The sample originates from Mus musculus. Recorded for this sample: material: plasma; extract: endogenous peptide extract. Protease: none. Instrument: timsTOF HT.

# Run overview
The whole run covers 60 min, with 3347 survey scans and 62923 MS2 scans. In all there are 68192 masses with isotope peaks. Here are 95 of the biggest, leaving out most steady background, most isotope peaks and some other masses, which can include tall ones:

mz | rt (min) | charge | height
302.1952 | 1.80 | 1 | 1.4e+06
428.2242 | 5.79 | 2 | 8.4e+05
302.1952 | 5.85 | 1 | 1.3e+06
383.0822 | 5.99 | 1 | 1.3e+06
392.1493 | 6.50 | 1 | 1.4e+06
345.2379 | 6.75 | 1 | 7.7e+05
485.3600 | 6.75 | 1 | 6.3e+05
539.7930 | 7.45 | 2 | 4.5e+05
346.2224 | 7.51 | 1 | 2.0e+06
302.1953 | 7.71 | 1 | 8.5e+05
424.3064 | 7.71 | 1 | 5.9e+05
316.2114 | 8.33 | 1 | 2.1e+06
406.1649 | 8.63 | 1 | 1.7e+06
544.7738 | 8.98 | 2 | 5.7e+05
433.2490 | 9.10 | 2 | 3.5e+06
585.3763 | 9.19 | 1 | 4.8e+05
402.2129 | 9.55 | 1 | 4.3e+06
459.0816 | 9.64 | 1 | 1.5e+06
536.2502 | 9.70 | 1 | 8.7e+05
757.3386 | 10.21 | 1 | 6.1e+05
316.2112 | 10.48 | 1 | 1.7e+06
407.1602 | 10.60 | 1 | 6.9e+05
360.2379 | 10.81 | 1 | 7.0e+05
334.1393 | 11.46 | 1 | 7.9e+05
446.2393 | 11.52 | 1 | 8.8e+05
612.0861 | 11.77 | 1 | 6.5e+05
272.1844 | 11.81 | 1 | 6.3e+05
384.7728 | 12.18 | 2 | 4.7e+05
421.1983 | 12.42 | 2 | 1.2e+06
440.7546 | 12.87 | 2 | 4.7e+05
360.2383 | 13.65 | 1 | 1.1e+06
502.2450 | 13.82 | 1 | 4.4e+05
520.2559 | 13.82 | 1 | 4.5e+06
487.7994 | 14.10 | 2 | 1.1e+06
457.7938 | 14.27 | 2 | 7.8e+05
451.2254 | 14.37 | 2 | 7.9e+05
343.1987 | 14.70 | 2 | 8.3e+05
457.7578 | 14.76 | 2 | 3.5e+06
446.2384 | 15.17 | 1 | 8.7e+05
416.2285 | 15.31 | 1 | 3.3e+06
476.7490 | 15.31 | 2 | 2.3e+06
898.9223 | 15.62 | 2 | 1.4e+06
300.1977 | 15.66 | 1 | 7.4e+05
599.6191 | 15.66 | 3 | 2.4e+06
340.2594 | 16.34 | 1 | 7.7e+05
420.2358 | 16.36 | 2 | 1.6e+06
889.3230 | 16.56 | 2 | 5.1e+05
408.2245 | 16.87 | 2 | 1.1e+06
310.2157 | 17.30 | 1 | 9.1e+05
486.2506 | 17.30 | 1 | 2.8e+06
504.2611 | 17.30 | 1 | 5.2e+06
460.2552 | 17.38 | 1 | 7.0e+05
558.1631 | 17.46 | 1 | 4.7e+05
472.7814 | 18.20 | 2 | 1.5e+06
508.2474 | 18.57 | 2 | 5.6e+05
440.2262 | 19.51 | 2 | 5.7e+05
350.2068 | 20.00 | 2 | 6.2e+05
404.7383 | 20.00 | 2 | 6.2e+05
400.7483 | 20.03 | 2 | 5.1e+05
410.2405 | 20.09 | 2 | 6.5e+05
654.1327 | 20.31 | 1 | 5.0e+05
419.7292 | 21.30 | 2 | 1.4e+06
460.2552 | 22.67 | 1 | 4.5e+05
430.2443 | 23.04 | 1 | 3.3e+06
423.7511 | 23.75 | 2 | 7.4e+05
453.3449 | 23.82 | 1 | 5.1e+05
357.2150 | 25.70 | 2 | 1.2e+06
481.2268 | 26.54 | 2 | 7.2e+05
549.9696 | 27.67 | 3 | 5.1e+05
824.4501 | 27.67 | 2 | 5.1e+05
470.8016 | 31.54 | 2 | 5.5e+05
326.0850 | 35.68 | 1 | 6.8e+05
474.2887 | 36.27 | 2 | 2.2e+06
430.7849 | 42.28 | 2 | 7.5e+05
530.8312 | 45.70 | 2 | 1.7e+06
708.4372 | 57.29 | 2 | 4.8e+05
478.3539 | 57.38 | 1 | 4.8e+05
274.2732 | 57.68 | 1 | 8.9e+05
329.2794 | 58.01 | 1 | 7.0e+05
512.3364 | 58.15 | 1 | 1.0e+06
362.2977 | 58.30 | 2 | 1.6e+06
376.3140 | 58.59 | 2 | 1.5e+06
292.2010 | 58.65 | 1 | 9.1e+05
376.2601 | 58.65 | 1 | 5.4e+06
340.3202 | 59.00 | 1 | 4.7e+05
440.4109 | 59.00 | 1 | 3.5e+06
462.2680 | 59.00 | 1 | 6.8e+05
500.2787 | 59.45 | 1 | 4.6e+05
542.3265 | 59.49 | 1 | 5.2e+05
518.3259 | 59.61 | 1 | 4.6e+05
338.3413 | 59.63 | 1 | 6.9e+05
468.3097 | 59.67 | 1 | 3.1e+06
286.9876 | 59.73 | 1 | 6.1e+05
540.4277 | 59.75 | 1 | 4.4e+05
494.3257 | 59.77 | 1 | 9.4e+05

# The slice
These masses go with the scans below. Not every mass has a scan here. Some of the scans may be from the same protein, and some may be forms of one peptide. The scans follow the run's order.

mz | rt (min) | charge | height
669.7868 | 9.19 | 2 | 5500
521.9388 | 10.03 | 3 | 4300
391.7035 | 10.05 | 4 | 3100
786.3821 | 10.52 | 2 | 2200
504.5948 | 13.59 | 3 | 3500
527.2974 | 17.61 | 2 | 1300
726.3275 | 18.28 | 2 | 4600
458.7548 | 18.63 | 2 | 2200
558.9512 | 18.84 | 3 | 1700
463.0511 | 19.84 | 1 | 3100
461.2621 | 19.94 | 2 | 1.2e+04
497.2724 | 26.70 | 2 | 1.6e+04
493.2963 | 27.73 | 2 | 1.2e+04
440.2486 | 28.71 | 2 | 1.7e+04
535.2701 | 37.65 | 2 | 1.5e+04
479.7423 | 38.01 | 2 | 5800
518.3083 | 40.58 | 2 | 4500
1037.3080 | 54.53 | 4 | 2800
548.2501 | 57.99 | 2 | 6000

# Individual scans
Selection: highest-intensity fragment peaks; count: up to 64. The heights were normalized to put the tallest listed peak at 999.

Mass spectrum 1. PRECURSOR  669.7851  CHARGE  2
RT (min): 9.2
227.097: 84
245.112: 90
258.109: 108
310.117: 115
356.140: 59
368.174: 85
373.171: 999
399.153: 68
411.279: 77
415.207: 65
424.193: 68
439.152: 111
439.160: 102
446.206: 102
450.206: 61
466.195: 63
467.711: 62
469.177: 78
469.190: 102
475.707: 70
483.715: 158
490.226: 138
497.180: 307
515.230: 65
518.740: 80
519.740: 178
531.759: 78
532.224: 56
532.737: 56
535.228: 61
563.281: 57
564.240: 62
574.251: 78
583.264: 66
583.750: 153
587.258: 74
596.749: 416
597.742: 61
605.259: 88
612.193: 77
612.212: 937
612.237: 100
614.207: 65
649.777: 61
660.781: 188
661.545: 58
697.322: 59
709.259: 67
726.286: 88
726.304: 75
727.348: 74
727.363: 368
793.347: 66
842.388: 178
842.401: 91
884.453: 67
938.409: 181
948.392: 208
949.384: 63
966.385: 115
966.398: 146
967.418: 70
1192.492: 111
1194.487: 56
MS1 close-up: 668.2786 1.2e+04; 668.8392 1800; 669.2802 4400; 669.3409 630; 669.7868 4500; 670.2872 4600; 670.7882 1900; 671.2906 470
Rank 1: (ac)-MEGHDPKEPEQ - 0.99
From: Heterogeneous nuclear ribonucleoprotein A3 (Gm6793, B2RXM2)
Marked peaks:
mz,ion
373.171,y(3)
612.212,b(5)
596.749,b(10) 2+
727.363,y(6)
497.180,b(4)
948.392,b(8)-H2O
660.781,precursor-H2O 2+
938.409,a(8)
842.388,y(7)
966.398,b(8)
490.226,y(8) 2+
1192.492,b(10)
258.109,y(2)-H2O
439.160,internal EGHD
518.740,y(9) 2+
574.251,y(10)-H2O 2+
709.259,b(6)
583.264,y(10) 2+
356.140,y(3)-NH3
532.224,b(9) 2+

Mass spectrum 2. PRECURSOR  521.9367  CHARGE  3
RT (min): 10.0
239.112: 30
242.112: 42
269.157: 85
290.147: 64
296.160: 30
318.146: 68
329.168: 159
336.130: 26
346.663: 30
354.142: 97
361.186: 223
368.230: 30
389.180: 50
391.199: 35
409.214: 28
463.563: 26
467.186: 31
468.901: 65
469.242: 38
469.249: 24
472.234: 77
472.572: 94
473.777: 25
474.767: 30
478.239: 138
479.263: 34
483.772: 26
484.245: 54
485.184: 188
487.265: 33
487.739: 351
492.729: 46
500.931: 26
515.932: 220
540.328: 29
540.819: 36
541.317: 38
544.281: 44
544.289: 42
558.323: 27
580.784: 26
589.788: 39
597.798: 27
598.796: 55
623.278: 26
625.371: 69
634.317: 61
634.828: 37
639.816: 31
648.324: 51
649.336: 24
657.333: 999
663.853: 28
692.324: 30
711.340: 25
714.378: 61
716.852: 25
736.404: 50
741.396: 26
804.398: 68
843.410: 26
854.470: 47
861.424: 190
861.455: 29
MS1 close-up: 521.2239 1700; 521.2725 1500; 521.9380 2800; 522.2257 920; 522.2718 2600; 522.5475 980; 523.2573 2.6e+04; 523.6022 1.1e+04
Rank 1: HTDMPKTQKEVHL - 0.99
From: Insulin-like growth factor 1 (Igf1, P05017)
Marked peaks:
mz,ion
515.932,precursor-H2O 3+
485.184,b(4)
354.142,b(3)
269.157,y(2)
625.371,y(5)
598.796,b(10) 2+
648.324,b(11) 2+
736.404,y(6)-NH3
854.470,y(7)
589.788,b(10)-H2O 2+
479.263,y(4)-H2O
639.816,b(11)-NH3 2+
346.663,b(6)-H2O 2+
368.230,y(3)
239.112,b(2)
692.324,b(6)-H2O
336.130,b(3)-H2O
716.852,b(12) 2+

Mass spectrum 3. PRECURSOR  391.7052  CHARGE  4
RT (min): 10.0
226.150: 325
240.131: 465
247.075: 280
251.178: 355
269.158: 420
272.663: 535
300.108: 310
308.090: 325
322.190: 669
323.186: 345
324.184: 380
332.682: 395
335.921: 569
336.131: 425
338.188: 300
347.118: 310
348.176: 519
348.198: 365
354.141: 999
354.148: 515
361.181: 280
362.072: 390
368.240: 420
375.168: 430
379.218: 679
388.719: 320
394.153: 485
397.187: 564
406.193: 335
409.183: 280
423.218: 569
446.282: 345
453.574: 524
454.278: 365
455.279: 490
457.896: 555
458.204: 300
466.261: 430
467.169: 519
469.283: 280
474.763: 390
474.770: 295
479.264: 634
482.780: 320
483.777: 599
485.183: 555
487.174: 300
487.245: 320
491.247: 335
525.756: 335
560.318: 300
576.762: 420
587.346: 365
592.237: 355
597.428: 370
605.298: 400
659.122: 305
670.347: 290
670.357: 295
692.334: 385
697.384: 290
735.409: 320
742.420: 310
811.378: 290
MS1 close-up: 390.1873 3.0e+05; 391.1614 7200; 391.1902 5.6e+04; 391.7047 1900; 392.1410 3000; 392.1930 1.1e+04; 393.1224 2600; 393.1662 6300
Same neutral mass as scan 2, in a different charge state and at about the same time. Recurring here: scan 2's b(3), b(4) and y(2).
Rank 1: HTDMPKTQKEVHL - 0.90
From: Insulin-like growth factor 1 (Igf1, P05017)
Marked peaks:
mz,ion
354.141,b(3)
479.264,y(4)-H2O
397.187,b(7)-H2O 2+
485.183,b(4)
467.169,b(4)-H2O
336.131,b(3)-H2O
269.158,y(2)
406.193,b(7) 2+
525.756,b(9)-NH3 2+
482.780,y(8)-H2O 2+
735.409,y(6)-H2O
811.378,b(7)

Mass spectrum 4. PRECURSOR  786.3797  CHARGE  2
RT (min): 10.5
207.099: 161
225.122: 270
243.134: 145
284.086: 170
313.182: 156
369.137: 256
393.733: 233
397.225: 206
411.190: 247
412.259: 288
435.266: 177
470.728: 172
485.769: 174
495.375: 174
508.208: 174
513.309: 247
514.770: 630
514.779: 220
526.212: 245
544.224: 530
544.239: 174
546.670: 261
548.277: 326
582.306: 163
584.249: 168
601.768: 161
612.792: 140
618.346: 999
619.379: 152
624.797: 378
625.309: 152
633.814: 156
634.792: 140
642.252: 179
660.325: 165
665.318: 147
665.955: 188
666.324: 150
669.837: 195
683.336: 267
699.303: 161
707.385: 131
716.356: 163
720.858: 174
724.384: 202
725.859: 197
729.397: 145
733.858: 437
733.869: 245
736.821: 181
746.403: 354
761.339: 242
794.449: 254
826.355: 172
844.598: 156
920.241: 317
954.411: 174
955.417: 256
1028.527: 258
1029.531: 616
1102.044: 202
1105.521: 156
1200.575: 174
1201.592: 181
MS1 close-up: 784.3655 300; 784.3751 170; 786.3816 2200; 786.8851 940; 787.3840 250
Rank 1: ELEGDPGQQPSKVTS - 0.99
From: Uncharacterized protein C5orf46 homolog (Gm94, Q3V2D2)
Marked peaks:
mz,ion
618.346,y(6)
514.770,y(10) 2+
544.224,b(5)
733.858,b(14) 2+
624.797,b(12)-H2O 2+
746.403,y(7)
225.122,b(2)-H2O
683.336,b(13) 2+
1028.527,y(10)
411.190,b(4)-H2O
526.212,b(5)-H2O
954.411,b(9)
1200.575,y(12)
826.355,b(8)
207.099,y(2)
665.318,y(13) 2+
243.134,b(2)

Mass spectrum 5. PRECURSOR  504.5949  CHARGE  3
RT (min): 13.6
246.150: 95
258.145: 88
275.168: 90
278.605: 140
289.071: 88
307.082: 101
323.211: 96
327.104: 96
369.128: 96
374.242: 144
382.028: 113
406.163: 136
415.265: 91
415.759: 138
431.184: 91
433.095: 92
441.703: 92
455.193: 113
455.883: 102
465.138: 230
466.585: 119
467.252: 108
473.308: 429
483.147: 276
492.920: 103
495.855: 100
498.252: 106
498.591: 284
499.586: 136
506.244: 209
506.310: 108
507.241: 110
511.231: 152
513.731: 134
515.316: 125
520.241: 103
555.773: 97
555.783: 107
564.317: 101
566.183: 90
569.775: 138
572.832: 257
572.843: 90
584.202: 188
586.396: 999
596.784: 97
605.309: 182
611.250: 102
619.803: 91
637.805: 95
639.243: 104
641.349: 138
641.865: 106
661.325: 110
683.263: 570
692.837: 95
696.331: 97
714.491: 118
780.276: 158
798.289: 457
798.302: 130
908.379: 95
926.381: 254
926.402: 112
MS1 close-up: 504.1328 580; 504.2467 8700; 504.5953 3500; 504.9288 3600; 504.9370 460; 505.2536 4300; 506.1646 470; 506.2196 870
Rank 1: DDHDTVDKIVVQK - 0.99
From: Heterogeneous nuclear ribonucleoprotein A3 (Gm6793, B2RXM2)
Marked peaks:
mz,ion
586.396,y(5)
683.263,b(6)
798.289,b(7)
473.308,y(4)
498.591,precursor-H2O 3+
483.147,b(4)
572.832,y(10) 2+
926.381,b(8)
465.138,b(4)-H2O
584.202,b(5)
780.276,b(7)-H2O
511.231,b(9)-H2O 2+
374.242,y(3)
569.775,b(10) 2+
515.316,y(9) 2+
714.491,y(6)
506.310,y(9)-H2O 2+
520.241,b(9) 2+
564.317,y(10)-NH3 2+
908.379,b(8)-H2O
415.265,y(7) 2+
275.168,y(2)
566.183,b(5)-H2O
258.145,y(2)-NH3

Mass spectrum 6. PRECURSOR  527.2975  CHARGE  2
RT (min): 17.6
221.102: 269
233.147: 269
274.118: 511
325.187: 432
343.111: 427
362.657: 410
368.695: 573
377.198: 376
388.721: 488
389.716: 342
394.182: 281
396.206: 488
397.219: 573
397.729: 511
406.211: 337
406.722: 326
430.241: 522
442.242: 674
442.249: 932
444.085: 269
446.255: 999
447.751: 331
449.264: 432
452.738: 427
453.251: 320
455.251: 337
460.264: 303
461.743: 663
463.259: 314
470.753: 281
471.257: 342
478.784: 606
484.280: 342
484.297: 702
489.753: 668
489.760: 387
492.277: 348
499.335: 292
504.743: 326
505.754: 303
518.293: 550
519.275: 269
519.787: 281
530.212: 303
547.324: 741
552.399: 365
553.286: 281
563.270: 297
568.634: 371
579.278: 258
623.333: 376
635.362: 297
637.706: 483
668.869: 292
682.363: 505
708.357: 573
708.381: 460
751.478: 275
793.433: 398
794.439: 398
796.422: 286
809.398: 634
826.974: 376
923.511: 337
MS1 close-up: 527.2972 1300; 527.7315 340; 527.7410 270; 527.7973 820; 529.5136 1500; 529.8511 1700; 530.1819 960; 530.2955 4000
Rank 1: IGAQHKWTL - 0.99
From: Exocyst complex component 2 (Exoc2, Q9D4H1)
Marked peaks:
mz,ion
547.324,y(4)
442.242,y(7) 2+
461.743,b(8) 2+
518.293,precursor-H2O 2+
452.738,b(8)-H2O 2+
406.722,y(6) 2+
635.362,b(6)
470.753,y(8) 2+
233.147,y(2)

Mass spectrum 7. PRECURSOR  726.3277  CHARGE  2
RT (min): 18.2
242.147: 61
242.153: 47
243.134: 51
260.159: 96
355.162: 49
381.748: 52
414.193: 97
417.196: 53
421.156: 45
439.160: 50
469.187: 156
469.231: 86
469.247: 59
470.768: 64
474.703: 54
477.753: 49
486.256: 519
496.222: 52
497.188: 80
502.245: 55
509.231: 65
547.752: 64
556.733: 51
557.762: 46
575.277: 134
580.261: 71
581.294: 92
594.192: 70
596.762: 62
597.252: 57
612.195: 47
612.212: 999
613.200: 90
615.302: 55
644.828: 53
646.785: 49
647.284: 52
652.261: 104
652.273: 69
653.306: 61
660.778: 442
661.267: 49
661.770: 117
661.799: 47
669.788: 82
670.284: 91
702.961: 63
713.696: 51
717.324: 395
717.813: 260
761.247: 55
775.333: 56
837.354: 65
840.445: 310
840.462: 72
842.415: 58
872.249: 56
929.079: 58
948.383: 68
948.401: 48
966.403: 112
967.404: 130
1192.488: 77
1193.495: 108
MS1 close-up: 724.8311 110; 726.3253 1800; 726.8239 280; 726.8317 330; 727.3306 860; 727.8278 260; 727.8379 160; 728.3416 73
Compared with scan 1, this peptide measures about 113.09 Da heavier. The peaks in common include scan 1's b(4), b(5), b(8), b(10) and b(10) 2+. Moved by the same mass, divided by the ion's charge: scan 1's y(3) to 486.256 (y(4) here), y(6) to 840.445 (y(7) here), y(9) 2+ to 575.277 (y(10) 2+ here).
Rank 1: (ac)-MEGHDPKEPEQL - 0.99
From: Heterogeneous nuclear ribonucleoprotein A3 (Gm6793, B2RXM2)
Marked peaks:
mz,ion
612.212,b(5)
486.256,y(4)
660.778,b(11) 2+
717.324,precursor-H2O 2+
840.445,y(7)
717.813,precursor-NH3 2+
469.187,a(4)
575.277,y(10) 2+
967.404,b(8) isotope
966.403,b(8)
1193.495,b(10) isotope
652.261,b(11)-NH3 2+
260.159,y(2)
581.294,internal PKEPE
469.231,y(4)-NH3
497.188,b(4)
1192.488,b(10)
594.192,b(5)-H2O
948.383,b(8)-H2O
837.354,b(7)
596.762,b(10) 2+
615.302,y(5)
474.703,b(8)-H2O 2+
243.134,y(2)-NH3
439.160,internal EGHD
355.162,internal PEQ

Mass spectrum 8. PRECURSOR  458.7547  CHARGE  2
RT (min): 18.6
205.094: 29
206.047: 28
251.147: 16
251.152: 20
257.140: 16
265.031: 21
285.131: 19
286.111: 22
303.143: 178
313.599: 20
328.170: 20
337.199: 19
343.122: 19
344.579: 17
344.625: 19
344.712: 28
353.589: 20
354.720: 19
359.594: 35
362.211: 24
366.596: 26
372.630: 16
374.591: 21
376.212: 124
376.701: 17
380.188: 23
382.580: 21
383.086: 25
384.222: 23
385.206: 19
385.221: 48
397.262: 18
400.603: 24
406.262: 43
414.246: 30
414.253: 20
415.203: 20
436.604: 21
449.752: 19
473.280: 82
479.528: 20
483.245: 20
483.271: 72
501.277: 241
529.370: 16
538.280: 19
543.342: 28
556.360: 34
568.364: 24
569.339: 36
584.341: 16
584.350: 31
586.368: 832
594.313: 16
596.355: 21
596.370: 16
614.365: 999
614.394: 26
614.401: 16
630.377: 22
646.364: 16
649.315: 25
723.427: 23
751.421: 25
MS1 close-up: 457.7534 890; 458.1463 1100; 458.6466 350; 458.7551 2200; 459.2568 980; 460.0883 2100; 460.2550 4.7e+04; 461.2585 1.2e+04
Rank 1: RGVTSLHF - 0.85
From: WD repeat domain phosphoinositide-interacting protein 4 (Wdr45, Q91VM3)
Marked peaks:
mz,ion
614.365,b(6)
586.368,a(6)
501.277,b(5)
303.143,y(2)
376.212,b(7) 2+
473.280,a(5)
483.271,b(5)-H2O
414.246,b(4)
751.421,b(7)
723.427,a(7)
596.355,b(6)-H2O
251.152,internal LH
449.752,precursor-H2O 2+
251.147,b(5) 2+

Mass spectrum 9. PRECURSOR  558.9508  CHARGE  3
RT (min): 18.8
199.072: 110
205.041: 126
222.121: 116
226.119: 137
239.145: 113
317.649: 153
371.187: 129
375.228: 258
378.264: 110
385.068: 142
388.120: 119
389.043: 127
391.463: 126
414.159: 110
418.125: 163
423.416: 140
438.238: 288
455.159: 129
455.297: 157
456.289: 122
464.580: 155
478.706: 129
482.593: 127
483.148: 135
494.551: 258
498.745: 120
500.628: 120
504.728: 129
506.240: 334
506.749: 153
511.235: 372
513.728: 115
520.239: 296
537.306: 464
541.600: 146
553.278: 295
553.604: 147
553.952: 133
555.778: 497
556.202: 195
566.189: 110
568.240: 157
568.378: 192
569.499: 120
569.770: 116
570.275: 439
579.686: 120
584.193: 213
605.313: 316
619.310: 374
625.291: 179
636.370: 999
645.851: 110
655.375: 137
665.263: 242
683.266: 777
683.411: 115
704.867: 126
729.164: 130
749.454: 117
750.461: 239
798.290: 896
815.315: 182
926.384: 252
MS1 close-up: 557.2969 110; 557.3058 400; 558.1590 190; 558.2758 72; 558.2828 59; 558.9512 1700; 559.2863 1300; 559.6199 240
Compared with scan 5, this peptide measures about 163.07 Da heavier. Shared peaks include that scan's b(4), b(5), b(6), b(7), b(8), b(9) 2+ and b(10) 2+. Moved by the same mass: scan 5's y(2) to 438.238 (y(3) here), y(3) to 537.306 (y(4) here), y(4) to 636.370 (y(5) here), y(5) to 749.454 (y(6) here).
Rank 1: DDHDTVDKIVVQKY - 0.99
From: Heterogeneous nuclear ribonucleoprotein A3 (Gm6793, B2RXM2)
Marked peaks:
mz,ion
636.370,y(5)
798.290,b(7)
683.266,b(6)
537.306,y(4)
619.310,b(11) 2+
511.235,b(9)-H2O 2+
520.239,b(9) 2+
553.278,precursor-NH3 3+
438.238,y(3)
375.228,y(6) 2+
926.384,b(8)
665.263,b(6)-H2O
584.193,b(5)
556.202,a(5)
455.297,internal VVQK
483.148,b(4)
749.454,y(6)
569.770,b(10) 2+
566.189,b(5)-H2O
645.851,y(11)-NH3 2+

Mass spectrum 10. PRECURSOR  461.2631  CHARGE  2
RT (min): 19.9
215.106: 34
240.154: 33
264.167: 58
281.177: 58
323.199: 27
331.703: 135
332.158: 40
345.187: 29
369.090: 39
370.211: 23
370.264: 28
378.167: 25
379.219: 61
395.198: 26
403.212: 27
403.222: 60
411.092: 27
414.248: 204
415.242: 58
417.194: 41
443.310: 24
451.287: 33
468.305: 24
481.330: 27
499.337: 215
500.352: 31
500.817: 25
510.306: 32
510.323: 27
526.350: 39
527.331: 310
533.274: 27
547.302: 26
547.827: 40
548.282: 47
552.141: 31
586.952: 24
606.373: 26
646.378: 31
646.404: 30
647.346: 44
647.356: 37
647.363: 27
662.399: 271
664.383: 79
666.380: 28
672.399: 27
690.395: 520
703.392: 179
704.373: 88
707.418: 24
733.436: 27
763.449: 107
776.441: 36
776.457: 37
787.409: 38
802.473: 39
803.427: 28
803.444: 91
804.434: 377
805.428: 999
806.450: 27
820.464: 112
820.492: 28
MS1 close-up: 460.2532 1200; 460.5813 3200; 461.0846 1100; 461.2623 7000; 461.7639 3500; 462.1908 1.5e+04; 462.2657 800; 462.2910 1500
Rank 1: TGVRIYNV - 0.99
From: WD repeat domain phosphoinositide-interacting protein 4 (Wdr45, Q91VM3)
Marked peaks:
mz,ion
690.395,b(6)
804.434,b(7)
527.331,b(5)
662.399,a(6)
499.337,a(5)
414.248,b(4)
820.464,y(7)
763.449,y(6)
803.444,y(7)-NH3
664.383,y(5)
264.167,b(5) 2+
787.409,b(7)-NH3
647.356,y(5)-NH3
776.441,a(7)
215.106,y(2)-NH3
510.306,b(5)-NH3
395.198,y(3)
547.302,internal RIYN
378.167,y(3)-NH3

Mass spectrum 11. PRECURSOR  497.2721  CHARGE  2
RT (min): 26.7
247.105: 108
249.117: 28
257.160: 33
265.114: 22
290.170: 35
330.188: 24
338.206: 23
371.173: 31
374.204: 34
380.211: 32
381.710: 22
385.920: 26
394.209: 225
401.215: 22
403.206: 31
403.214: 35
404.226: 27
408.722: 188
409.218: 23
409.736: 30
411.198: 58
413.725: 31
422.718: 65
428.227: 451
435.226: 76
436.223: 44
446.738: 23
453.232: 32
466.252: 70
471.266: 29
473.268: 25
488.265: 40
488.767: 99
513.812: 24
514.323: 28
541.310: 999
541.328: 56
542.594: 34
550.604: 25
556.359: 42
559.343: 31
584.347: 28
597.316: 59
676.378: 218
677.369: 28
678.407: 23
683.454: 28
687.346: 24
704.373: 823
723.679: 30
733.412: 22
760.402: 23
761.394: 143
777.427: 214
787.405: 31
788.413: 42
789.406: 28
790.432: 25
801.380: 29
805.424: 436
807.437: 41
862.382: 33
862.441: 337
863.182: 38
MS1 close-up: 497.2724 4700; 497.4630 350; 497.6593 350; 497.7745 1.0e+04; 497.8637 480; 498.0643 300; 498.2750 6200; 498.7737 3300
Rank 1: RGVDIYTGL - 0.99
From: Aminoacylase-1 (Acy1, Q99JW2)
Marked peaks:
mz,ion
541.310,b(5)
704.373,b(6)
428.227,b(4)
805.424,b(7)
862.441,b(8)
394.209,b(7)-H2O 2+
676.378,a(6)
777.427,a(7)
435.226,y(4)-H2O
422.718,b(8)-H2O 2+
411.198,b(4)-NH3
488.265,precursor-H2O 2+
290.170,y(3)
403.214,b(7) 2+
453.232,y(4)
787.405,b(7)-H2O
687.346,b(6)-NH3

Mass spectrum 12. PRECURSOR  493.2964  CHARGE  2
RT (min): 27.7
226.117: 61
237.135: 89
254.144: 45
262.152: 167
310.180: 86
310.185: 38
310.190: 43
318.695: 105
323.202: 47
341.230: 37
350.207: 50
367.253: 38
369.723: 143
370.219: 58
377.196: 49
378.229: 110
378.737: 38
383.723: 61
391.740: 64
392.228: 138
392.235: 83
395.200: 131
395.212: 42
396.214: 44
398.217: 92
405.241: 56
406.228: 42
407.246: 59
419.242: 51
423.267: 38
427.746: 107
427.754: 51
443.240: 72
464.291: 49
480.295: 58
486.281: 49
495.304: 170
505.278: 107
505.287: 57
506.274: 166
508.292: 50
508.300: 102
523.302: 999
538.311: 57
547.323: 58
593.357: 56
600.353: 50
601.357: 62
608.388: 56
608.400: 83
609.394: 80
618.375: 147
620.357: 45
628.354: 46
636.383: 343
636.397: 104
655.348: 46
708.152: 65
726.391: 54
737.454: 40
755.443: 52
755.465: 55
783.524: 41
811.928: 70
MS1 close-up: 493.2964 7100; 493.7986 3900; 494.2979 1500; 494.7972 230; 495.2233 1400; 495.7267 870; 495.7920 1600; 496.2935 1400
Rank 1: KGTVHIFAL - 0.80
From: WD repeat domain phosphoinositide-interacting protein 4 (Wdr45, Q91VM3), if the peptide is right
Marked peaks:
mz,ion
523.302,b(5)
636.383,b(6)
495.304,a(5)
262.152,b(5) 2+
506.274,b(5)-NH3
618.375,b(6)-H2O
392.228,b(7) 2+
395.200,internal GTVH
427.746,b(8) 2+
318.695,b(6) 2+
398.217,internal HIF
237.135,internal VH
310.180,b(6)-NH3 2+
505.287,b(5)-H2O
608.388,a(6)
350.207,y(3)
600.353,y(5)

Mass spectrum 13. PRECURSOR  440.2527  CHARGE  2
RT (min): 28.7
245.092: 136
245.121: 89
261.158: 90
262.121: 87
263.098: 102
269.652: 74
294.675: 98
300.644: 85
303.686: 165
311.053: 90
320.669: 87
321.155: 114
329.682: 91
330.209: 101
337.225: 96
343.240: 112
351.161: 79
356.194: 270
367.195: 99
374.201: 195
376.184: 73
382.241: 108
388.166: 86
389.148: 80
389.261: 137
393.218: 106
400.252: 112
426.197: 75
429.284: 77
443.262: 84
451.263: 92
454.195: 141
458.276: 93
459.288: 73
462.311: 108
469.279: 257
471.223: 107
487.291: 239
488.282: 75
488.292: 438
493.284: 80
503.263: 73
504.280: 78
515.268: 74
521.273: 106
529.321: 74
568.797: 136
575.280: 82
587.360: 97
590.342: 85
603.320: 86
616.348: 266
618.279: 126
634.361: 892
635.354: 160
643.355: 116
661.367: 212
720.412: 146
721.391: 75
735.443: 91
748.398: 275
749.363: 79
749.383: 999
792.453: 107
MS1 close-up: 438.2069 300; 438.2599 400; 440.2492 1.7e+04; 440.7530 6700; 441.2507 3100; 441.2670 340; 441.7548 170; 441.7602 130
Rank 1: SGTKLFNI - 0.90; SGTKLFVAG - 0.05
From: NADH dehydrogenase [ubiquinone] flavoprotein 1, mitochondrial (Ndufv1, Q91YT0)
Marked peaks for the leading candidate:
mz,ion
634.361,b(6)
488.292,y(4)-H2O
748.398,b(7)
356.194,b(4)-H2O
616.348,b(6)-H2O
469.279,b(5)-H2O
487.291,b(5)
374.201,b(4)
792.453,y(7)
393.218,y(3)
735.443,y(6)
376.184,y(3)-NH3

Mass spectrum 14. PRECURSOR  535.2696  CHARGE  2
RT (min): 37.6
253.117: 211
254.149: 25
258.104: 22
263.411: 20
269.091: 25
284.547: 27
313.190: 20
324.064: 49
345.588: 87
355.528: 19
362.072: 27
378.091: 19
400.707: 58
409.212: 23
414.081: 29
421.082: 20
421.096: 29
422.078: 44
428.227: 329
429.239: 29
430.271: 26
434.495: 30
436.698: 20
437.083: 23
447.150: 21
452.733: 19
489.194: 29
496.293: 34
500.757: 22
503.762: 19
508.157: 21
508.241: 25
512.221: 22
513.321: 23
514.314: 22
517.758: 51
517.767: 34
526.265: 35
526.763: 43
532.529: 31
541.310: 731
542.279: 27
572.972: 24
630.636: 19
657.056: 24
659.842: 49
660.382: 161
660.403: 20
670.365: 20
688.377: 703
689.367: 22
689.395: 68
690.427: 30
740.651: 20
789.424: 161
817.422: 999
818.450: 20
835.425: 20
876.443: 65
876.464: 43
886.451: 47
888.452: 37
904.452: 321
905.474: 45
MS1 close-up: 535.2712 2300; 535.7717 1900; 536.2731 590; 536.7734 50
Rank 1: RGVDLFESF - 0.99
From: Queuine tRNA-ribosyltransferase accessory subunit 2 (Qtrt2, B8ZXI1)
Marked peaks:
mz,ion
817.422,b(7)
541.310,b(5)
688.377,b(6)
428.227,b(4)
904.452,b(8)
253.117,y(2)
660.382,a(6)
789.424,a(7)
400.707,b(7)-NH3 2+
886.451,b(8)-H2O
526.763,precursor-NH3 2+
876.464,a(8)
526.265,precursor-H2O 2+
409.212,b(7) 2+
670.365,b(6)-H2O
452.733,b(8) 2+

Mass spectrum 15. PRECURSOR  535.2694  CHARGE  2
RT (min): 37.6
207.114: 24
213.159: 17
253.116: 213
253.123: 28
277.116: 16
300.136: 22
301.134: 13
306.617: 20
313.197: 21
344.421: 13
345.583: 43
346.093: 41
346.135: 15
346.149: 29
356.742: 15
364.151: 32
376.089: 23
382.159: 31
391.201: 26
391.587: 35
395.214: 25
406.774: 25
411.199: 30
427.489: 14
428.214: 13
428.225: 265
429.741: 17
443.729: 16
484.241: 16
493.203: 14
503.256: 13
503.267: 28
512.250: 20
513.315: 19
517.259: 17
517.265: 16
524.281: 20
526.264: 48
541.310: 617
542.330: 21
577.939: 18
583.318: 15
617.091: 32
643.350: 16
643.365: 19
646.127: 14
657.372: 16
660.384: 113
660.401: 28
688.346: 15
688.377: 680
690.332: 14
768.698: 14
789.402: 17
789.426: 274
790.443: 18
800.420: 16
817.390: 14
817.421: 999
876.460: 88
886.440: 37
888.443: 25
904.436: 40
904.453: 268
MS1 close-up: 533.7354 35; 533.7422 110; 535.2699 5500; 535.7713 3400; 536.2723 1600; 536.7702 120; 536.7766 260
The same precursor as scan 14 and at about the same time. Recurring here: that scan's b(4), b(5), b(6), b(7), b(8) and y(2).
Rank 1: RGVDLFESF - 0.99
From: Queuine tRNA-ribosyltransferase accessory subunit 2 (Qtrt2, B8ZXI1)
Marked peaks:
mz,ion
817.421,b(7)
688.377,b(6)
541.310,b(5)
789.426,a(7)
904.453,b(8)
428.225,b(4)
253.116,y(2)
660.384,a(6)
876.460,a(8)
526.264,precursor-H2O 2+
886.440,b(8)-H2O
364.151,y(3)-H2O
382.159,y(3)
411.199,b(4)-NH3
313.197,b(3)
524.281,b(5)-NH3
513.315,a(5)
443.729,b(8)-H2O 2+
277.116,internal FE

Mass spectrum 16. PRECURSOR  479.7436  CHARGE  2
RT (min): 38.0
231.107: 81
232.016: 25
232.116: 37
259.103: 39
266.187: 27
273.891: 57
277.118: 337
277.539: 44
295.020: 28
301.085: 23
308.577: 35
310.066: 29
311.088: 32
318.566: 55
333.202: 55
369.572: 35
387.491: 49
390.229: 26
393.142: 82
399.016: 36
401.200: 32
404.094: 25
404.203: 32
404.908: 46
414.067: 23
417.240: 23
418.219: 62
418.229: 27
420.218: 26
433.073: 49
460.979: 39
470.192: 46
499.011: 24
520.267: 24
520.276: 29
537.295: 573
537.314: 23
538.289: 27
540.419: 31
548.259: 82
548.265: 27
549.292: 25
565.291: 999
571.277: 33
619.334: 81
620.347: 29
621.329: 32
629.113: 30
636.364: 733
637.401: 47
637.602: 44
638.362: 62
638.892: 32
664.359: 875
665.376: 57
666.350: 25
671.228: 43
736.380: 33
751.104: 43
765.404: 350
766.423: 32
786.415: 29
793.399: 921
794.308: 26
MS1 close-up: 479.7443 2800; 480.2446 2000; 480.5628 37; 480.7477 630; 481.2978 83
Rank 1: RGFGFVEF - 0.90
From: Serine/arginine-rich splicing factor 5 (Srsf5, O35326)
Marked peaks:
mz,ion
565.291,b(5)
793.399,b(7)
664.359,b(6)
636.364,a(6)
537.295,a(5)
765.404,a(7)
277.118,y(2)-H2O
548.259,b(5)-NH3
418.219,b(4)
333.202,a(3)
401.200,b(4)-NH3

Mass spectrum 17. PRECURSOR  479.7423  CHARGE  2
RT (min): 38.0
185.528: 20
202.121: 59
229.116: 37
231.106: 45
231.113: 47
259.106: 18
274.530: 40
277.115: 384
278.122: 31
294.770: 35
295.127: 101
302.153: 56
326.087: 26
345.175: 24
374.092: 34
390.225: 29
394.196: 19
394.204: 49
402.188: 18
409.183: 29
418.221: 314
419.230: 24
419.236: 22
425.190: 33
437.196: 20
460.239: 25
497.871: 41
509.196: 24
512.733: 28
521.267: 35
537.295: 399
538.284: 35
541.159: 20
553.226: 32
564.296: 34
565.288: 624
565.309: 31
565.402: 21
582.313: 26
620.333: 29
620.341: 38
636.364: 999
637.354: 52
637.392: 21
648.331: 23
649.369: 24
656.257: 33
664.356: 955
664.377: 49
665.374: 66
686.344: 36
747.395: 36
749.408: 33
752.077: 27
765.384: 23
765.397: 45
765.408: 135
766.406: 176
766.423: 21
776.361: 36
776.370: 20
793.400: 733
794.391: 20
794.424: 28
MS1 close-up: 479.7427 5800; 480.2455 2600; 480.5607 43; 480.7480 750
Same precursor as scan 16 and at about the same time. Recurring here: that scan's b(4), b(5), b(6) and b(7).
Rank 1: RGFGFVEF - 0.95
From: Serine/arginine-rich splicing factor 5 (Srsf5, O35326)
Marked peaks:
mz,ion
636.364,a(6)
664.356,b(6)
793.400,b(7)
565.288,b(5)
537.295,a(5)
277.115,y(2)-H2O
418.221,b(4)
765.408,a(7)
295.127,y(2)
390.225,a(4)
776.370,b(7)-NH3
394.196,y(3)

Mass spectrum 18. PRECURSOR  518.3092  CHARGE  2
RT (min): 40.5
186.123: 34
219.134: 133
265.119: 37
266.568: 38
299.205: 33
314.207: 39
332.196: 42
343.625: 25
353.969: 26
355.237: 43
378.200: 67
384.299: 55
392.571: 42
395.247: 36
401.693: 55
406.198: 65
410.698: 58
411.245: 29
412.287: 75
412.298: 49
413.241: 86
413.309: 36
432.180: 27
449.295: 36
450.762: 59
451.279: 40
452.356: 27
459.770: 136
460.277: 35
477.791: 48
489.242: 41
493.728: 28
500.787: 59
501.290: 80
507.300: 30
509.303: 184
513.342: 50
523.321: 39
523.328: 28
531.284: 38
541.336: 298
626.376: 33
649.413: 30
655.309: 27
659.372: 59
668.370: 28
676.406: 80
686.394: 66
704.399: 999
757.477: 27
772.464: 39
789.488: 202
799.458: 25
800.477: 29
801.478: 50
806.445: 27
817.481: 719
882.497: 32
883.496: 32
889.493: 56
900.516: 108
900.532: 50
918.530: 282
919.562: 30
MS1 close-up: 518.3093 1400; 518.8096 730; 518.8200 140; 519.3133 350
Rank 1: KGILEYLTV - 0.99
From: Vinculin (Vcl, Q64727)
Marked peaks:
mz,ion
704.399,b(6)
817.481,b(7)
541.336,b(5)
918.530,b(8)
789.488,a(7)
509.303,precursor-H2O 2+
459.770,b(8) 2+
219.134,y(2)
900.516,b(8)-H2O
413.241,internal GILE
676.406,a(6)
412.287,b(4)
378.200,internal YLT
686.394,b(6)-H2O
406.198,internal LEY
450.762,b(8)-H2O 2+
889.493,y(8)-H2O
384.299,a(4)
513.342,a(5)
523.321,b(5)-H2O
314.207,y(3)-H2O
186.123,b(2)
299.205,b(3)
799.458,b(7)-H2O

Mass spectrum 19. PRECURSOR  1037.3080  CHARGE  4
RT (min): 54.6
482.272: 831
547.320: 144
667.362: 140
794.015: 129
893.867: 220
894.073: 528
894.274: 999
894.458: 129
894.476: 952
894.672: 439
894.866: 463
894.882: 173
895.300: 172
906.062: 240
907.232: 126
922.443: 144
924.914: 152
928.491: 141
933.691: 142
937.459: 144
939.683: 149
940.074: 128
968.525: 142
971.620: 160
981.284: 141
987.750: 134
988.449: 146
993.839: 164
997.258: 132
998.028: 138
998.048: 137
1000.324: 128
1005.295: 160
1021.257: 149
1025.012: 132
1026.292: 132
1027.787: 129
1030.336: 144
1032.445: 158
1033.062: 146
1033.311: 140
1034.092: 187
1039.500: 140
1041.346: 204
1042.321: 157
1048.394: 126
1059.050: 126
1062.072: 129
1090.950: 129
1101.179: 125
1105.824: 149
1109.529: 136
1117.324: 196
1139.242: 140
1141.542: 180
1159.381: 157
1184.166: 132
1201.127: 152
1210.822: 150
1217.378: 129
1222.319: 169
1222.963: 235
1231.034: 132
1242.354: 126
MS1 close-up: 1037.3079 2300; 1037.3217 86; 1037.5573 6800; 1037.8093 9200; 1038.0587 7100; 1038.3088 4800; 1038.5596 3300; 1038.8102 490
Rank 1: none found

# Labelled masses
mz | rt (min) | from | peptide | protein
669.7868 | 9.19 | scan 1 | (ac)-MEGHDPKEPEQ | Heterogeneous nuclear ribonucleoprotein A3 (B2RXM2)
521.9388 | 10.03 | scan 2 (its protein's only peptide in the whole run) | HTDMPKTQKEVHL | Igf1 (rests on one peptide)
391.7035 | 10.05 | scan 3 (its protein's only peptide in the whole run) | HTDMPKTQKEVHL | Igf1 (rests on one peptide)
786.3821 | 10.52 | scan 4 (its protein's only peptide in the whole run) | ELEGDPGQQPSKVTS | Gm94 (rests on one peptide)
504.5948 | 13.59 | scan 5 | DDHDTVDKIVVQK | Heterogeneous nuclear ribonucleoprotein A3 (B2RXM2)
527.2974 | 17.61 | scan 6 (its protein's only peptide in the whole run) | IGAQHKWTL | Exoc2 (rests on one peptide)
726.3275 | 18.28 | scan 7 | (ac)-MEGHDPKEPEQL | Heterogeneous nuclear ribonucleoprotein A3 (B2RXM2)
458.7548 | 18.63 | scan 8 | RGVTSLHF | Wdr45
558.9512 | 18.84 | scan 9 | DDHDTVDKIVVQKY | Heterogeneous nuclear ribonucleoprotein A3 (B2RXM2)
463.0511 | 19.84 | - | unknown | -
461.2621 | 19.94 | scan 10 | TGVRIYNV | Wdr45
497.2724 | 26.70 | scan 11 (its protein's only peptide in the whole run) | RGVDIYTGL | Acy1 (rests on one peptide)
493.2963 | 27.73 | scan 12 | KGTVHIFAL (uncertain) | Wdr45, if the peptide is right
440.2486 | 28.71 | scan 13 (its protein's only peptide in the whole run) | SGTKLFNI | Ndufv1 (rests on one peptide)
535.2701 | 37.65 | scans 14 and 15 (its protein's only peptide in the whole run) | RGVDLFESF | Qtrt2 (rests on one peptide)
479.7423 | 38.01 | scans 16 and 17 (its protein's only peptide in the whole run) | RGFGFVEF | Srsf5 (rests on one peptide)
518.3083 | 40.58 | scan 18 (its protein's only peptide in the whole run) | KGILEYLTV | Vcl (rests on one peptide)
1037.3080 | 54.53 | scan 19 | unknown | -
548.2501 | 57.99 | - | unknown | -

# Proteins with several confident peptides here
- Scans 1, 5, 7 and 9: 4 peptides of Heterogeneous nuclear ribonucleoprotein A3 (Gm6793, B2RXM2). These scans cover residues 1-12 and 153-166 of its 351 residues.
- Scans 8 and 10: 2 peptides of WD repeat domain phosphoinositide-interacting protein 4 (Wdr45, Q91VM3). These scans cover residues 7-14 and 27-34 of its 360 residues. Scan 12 may belong here too.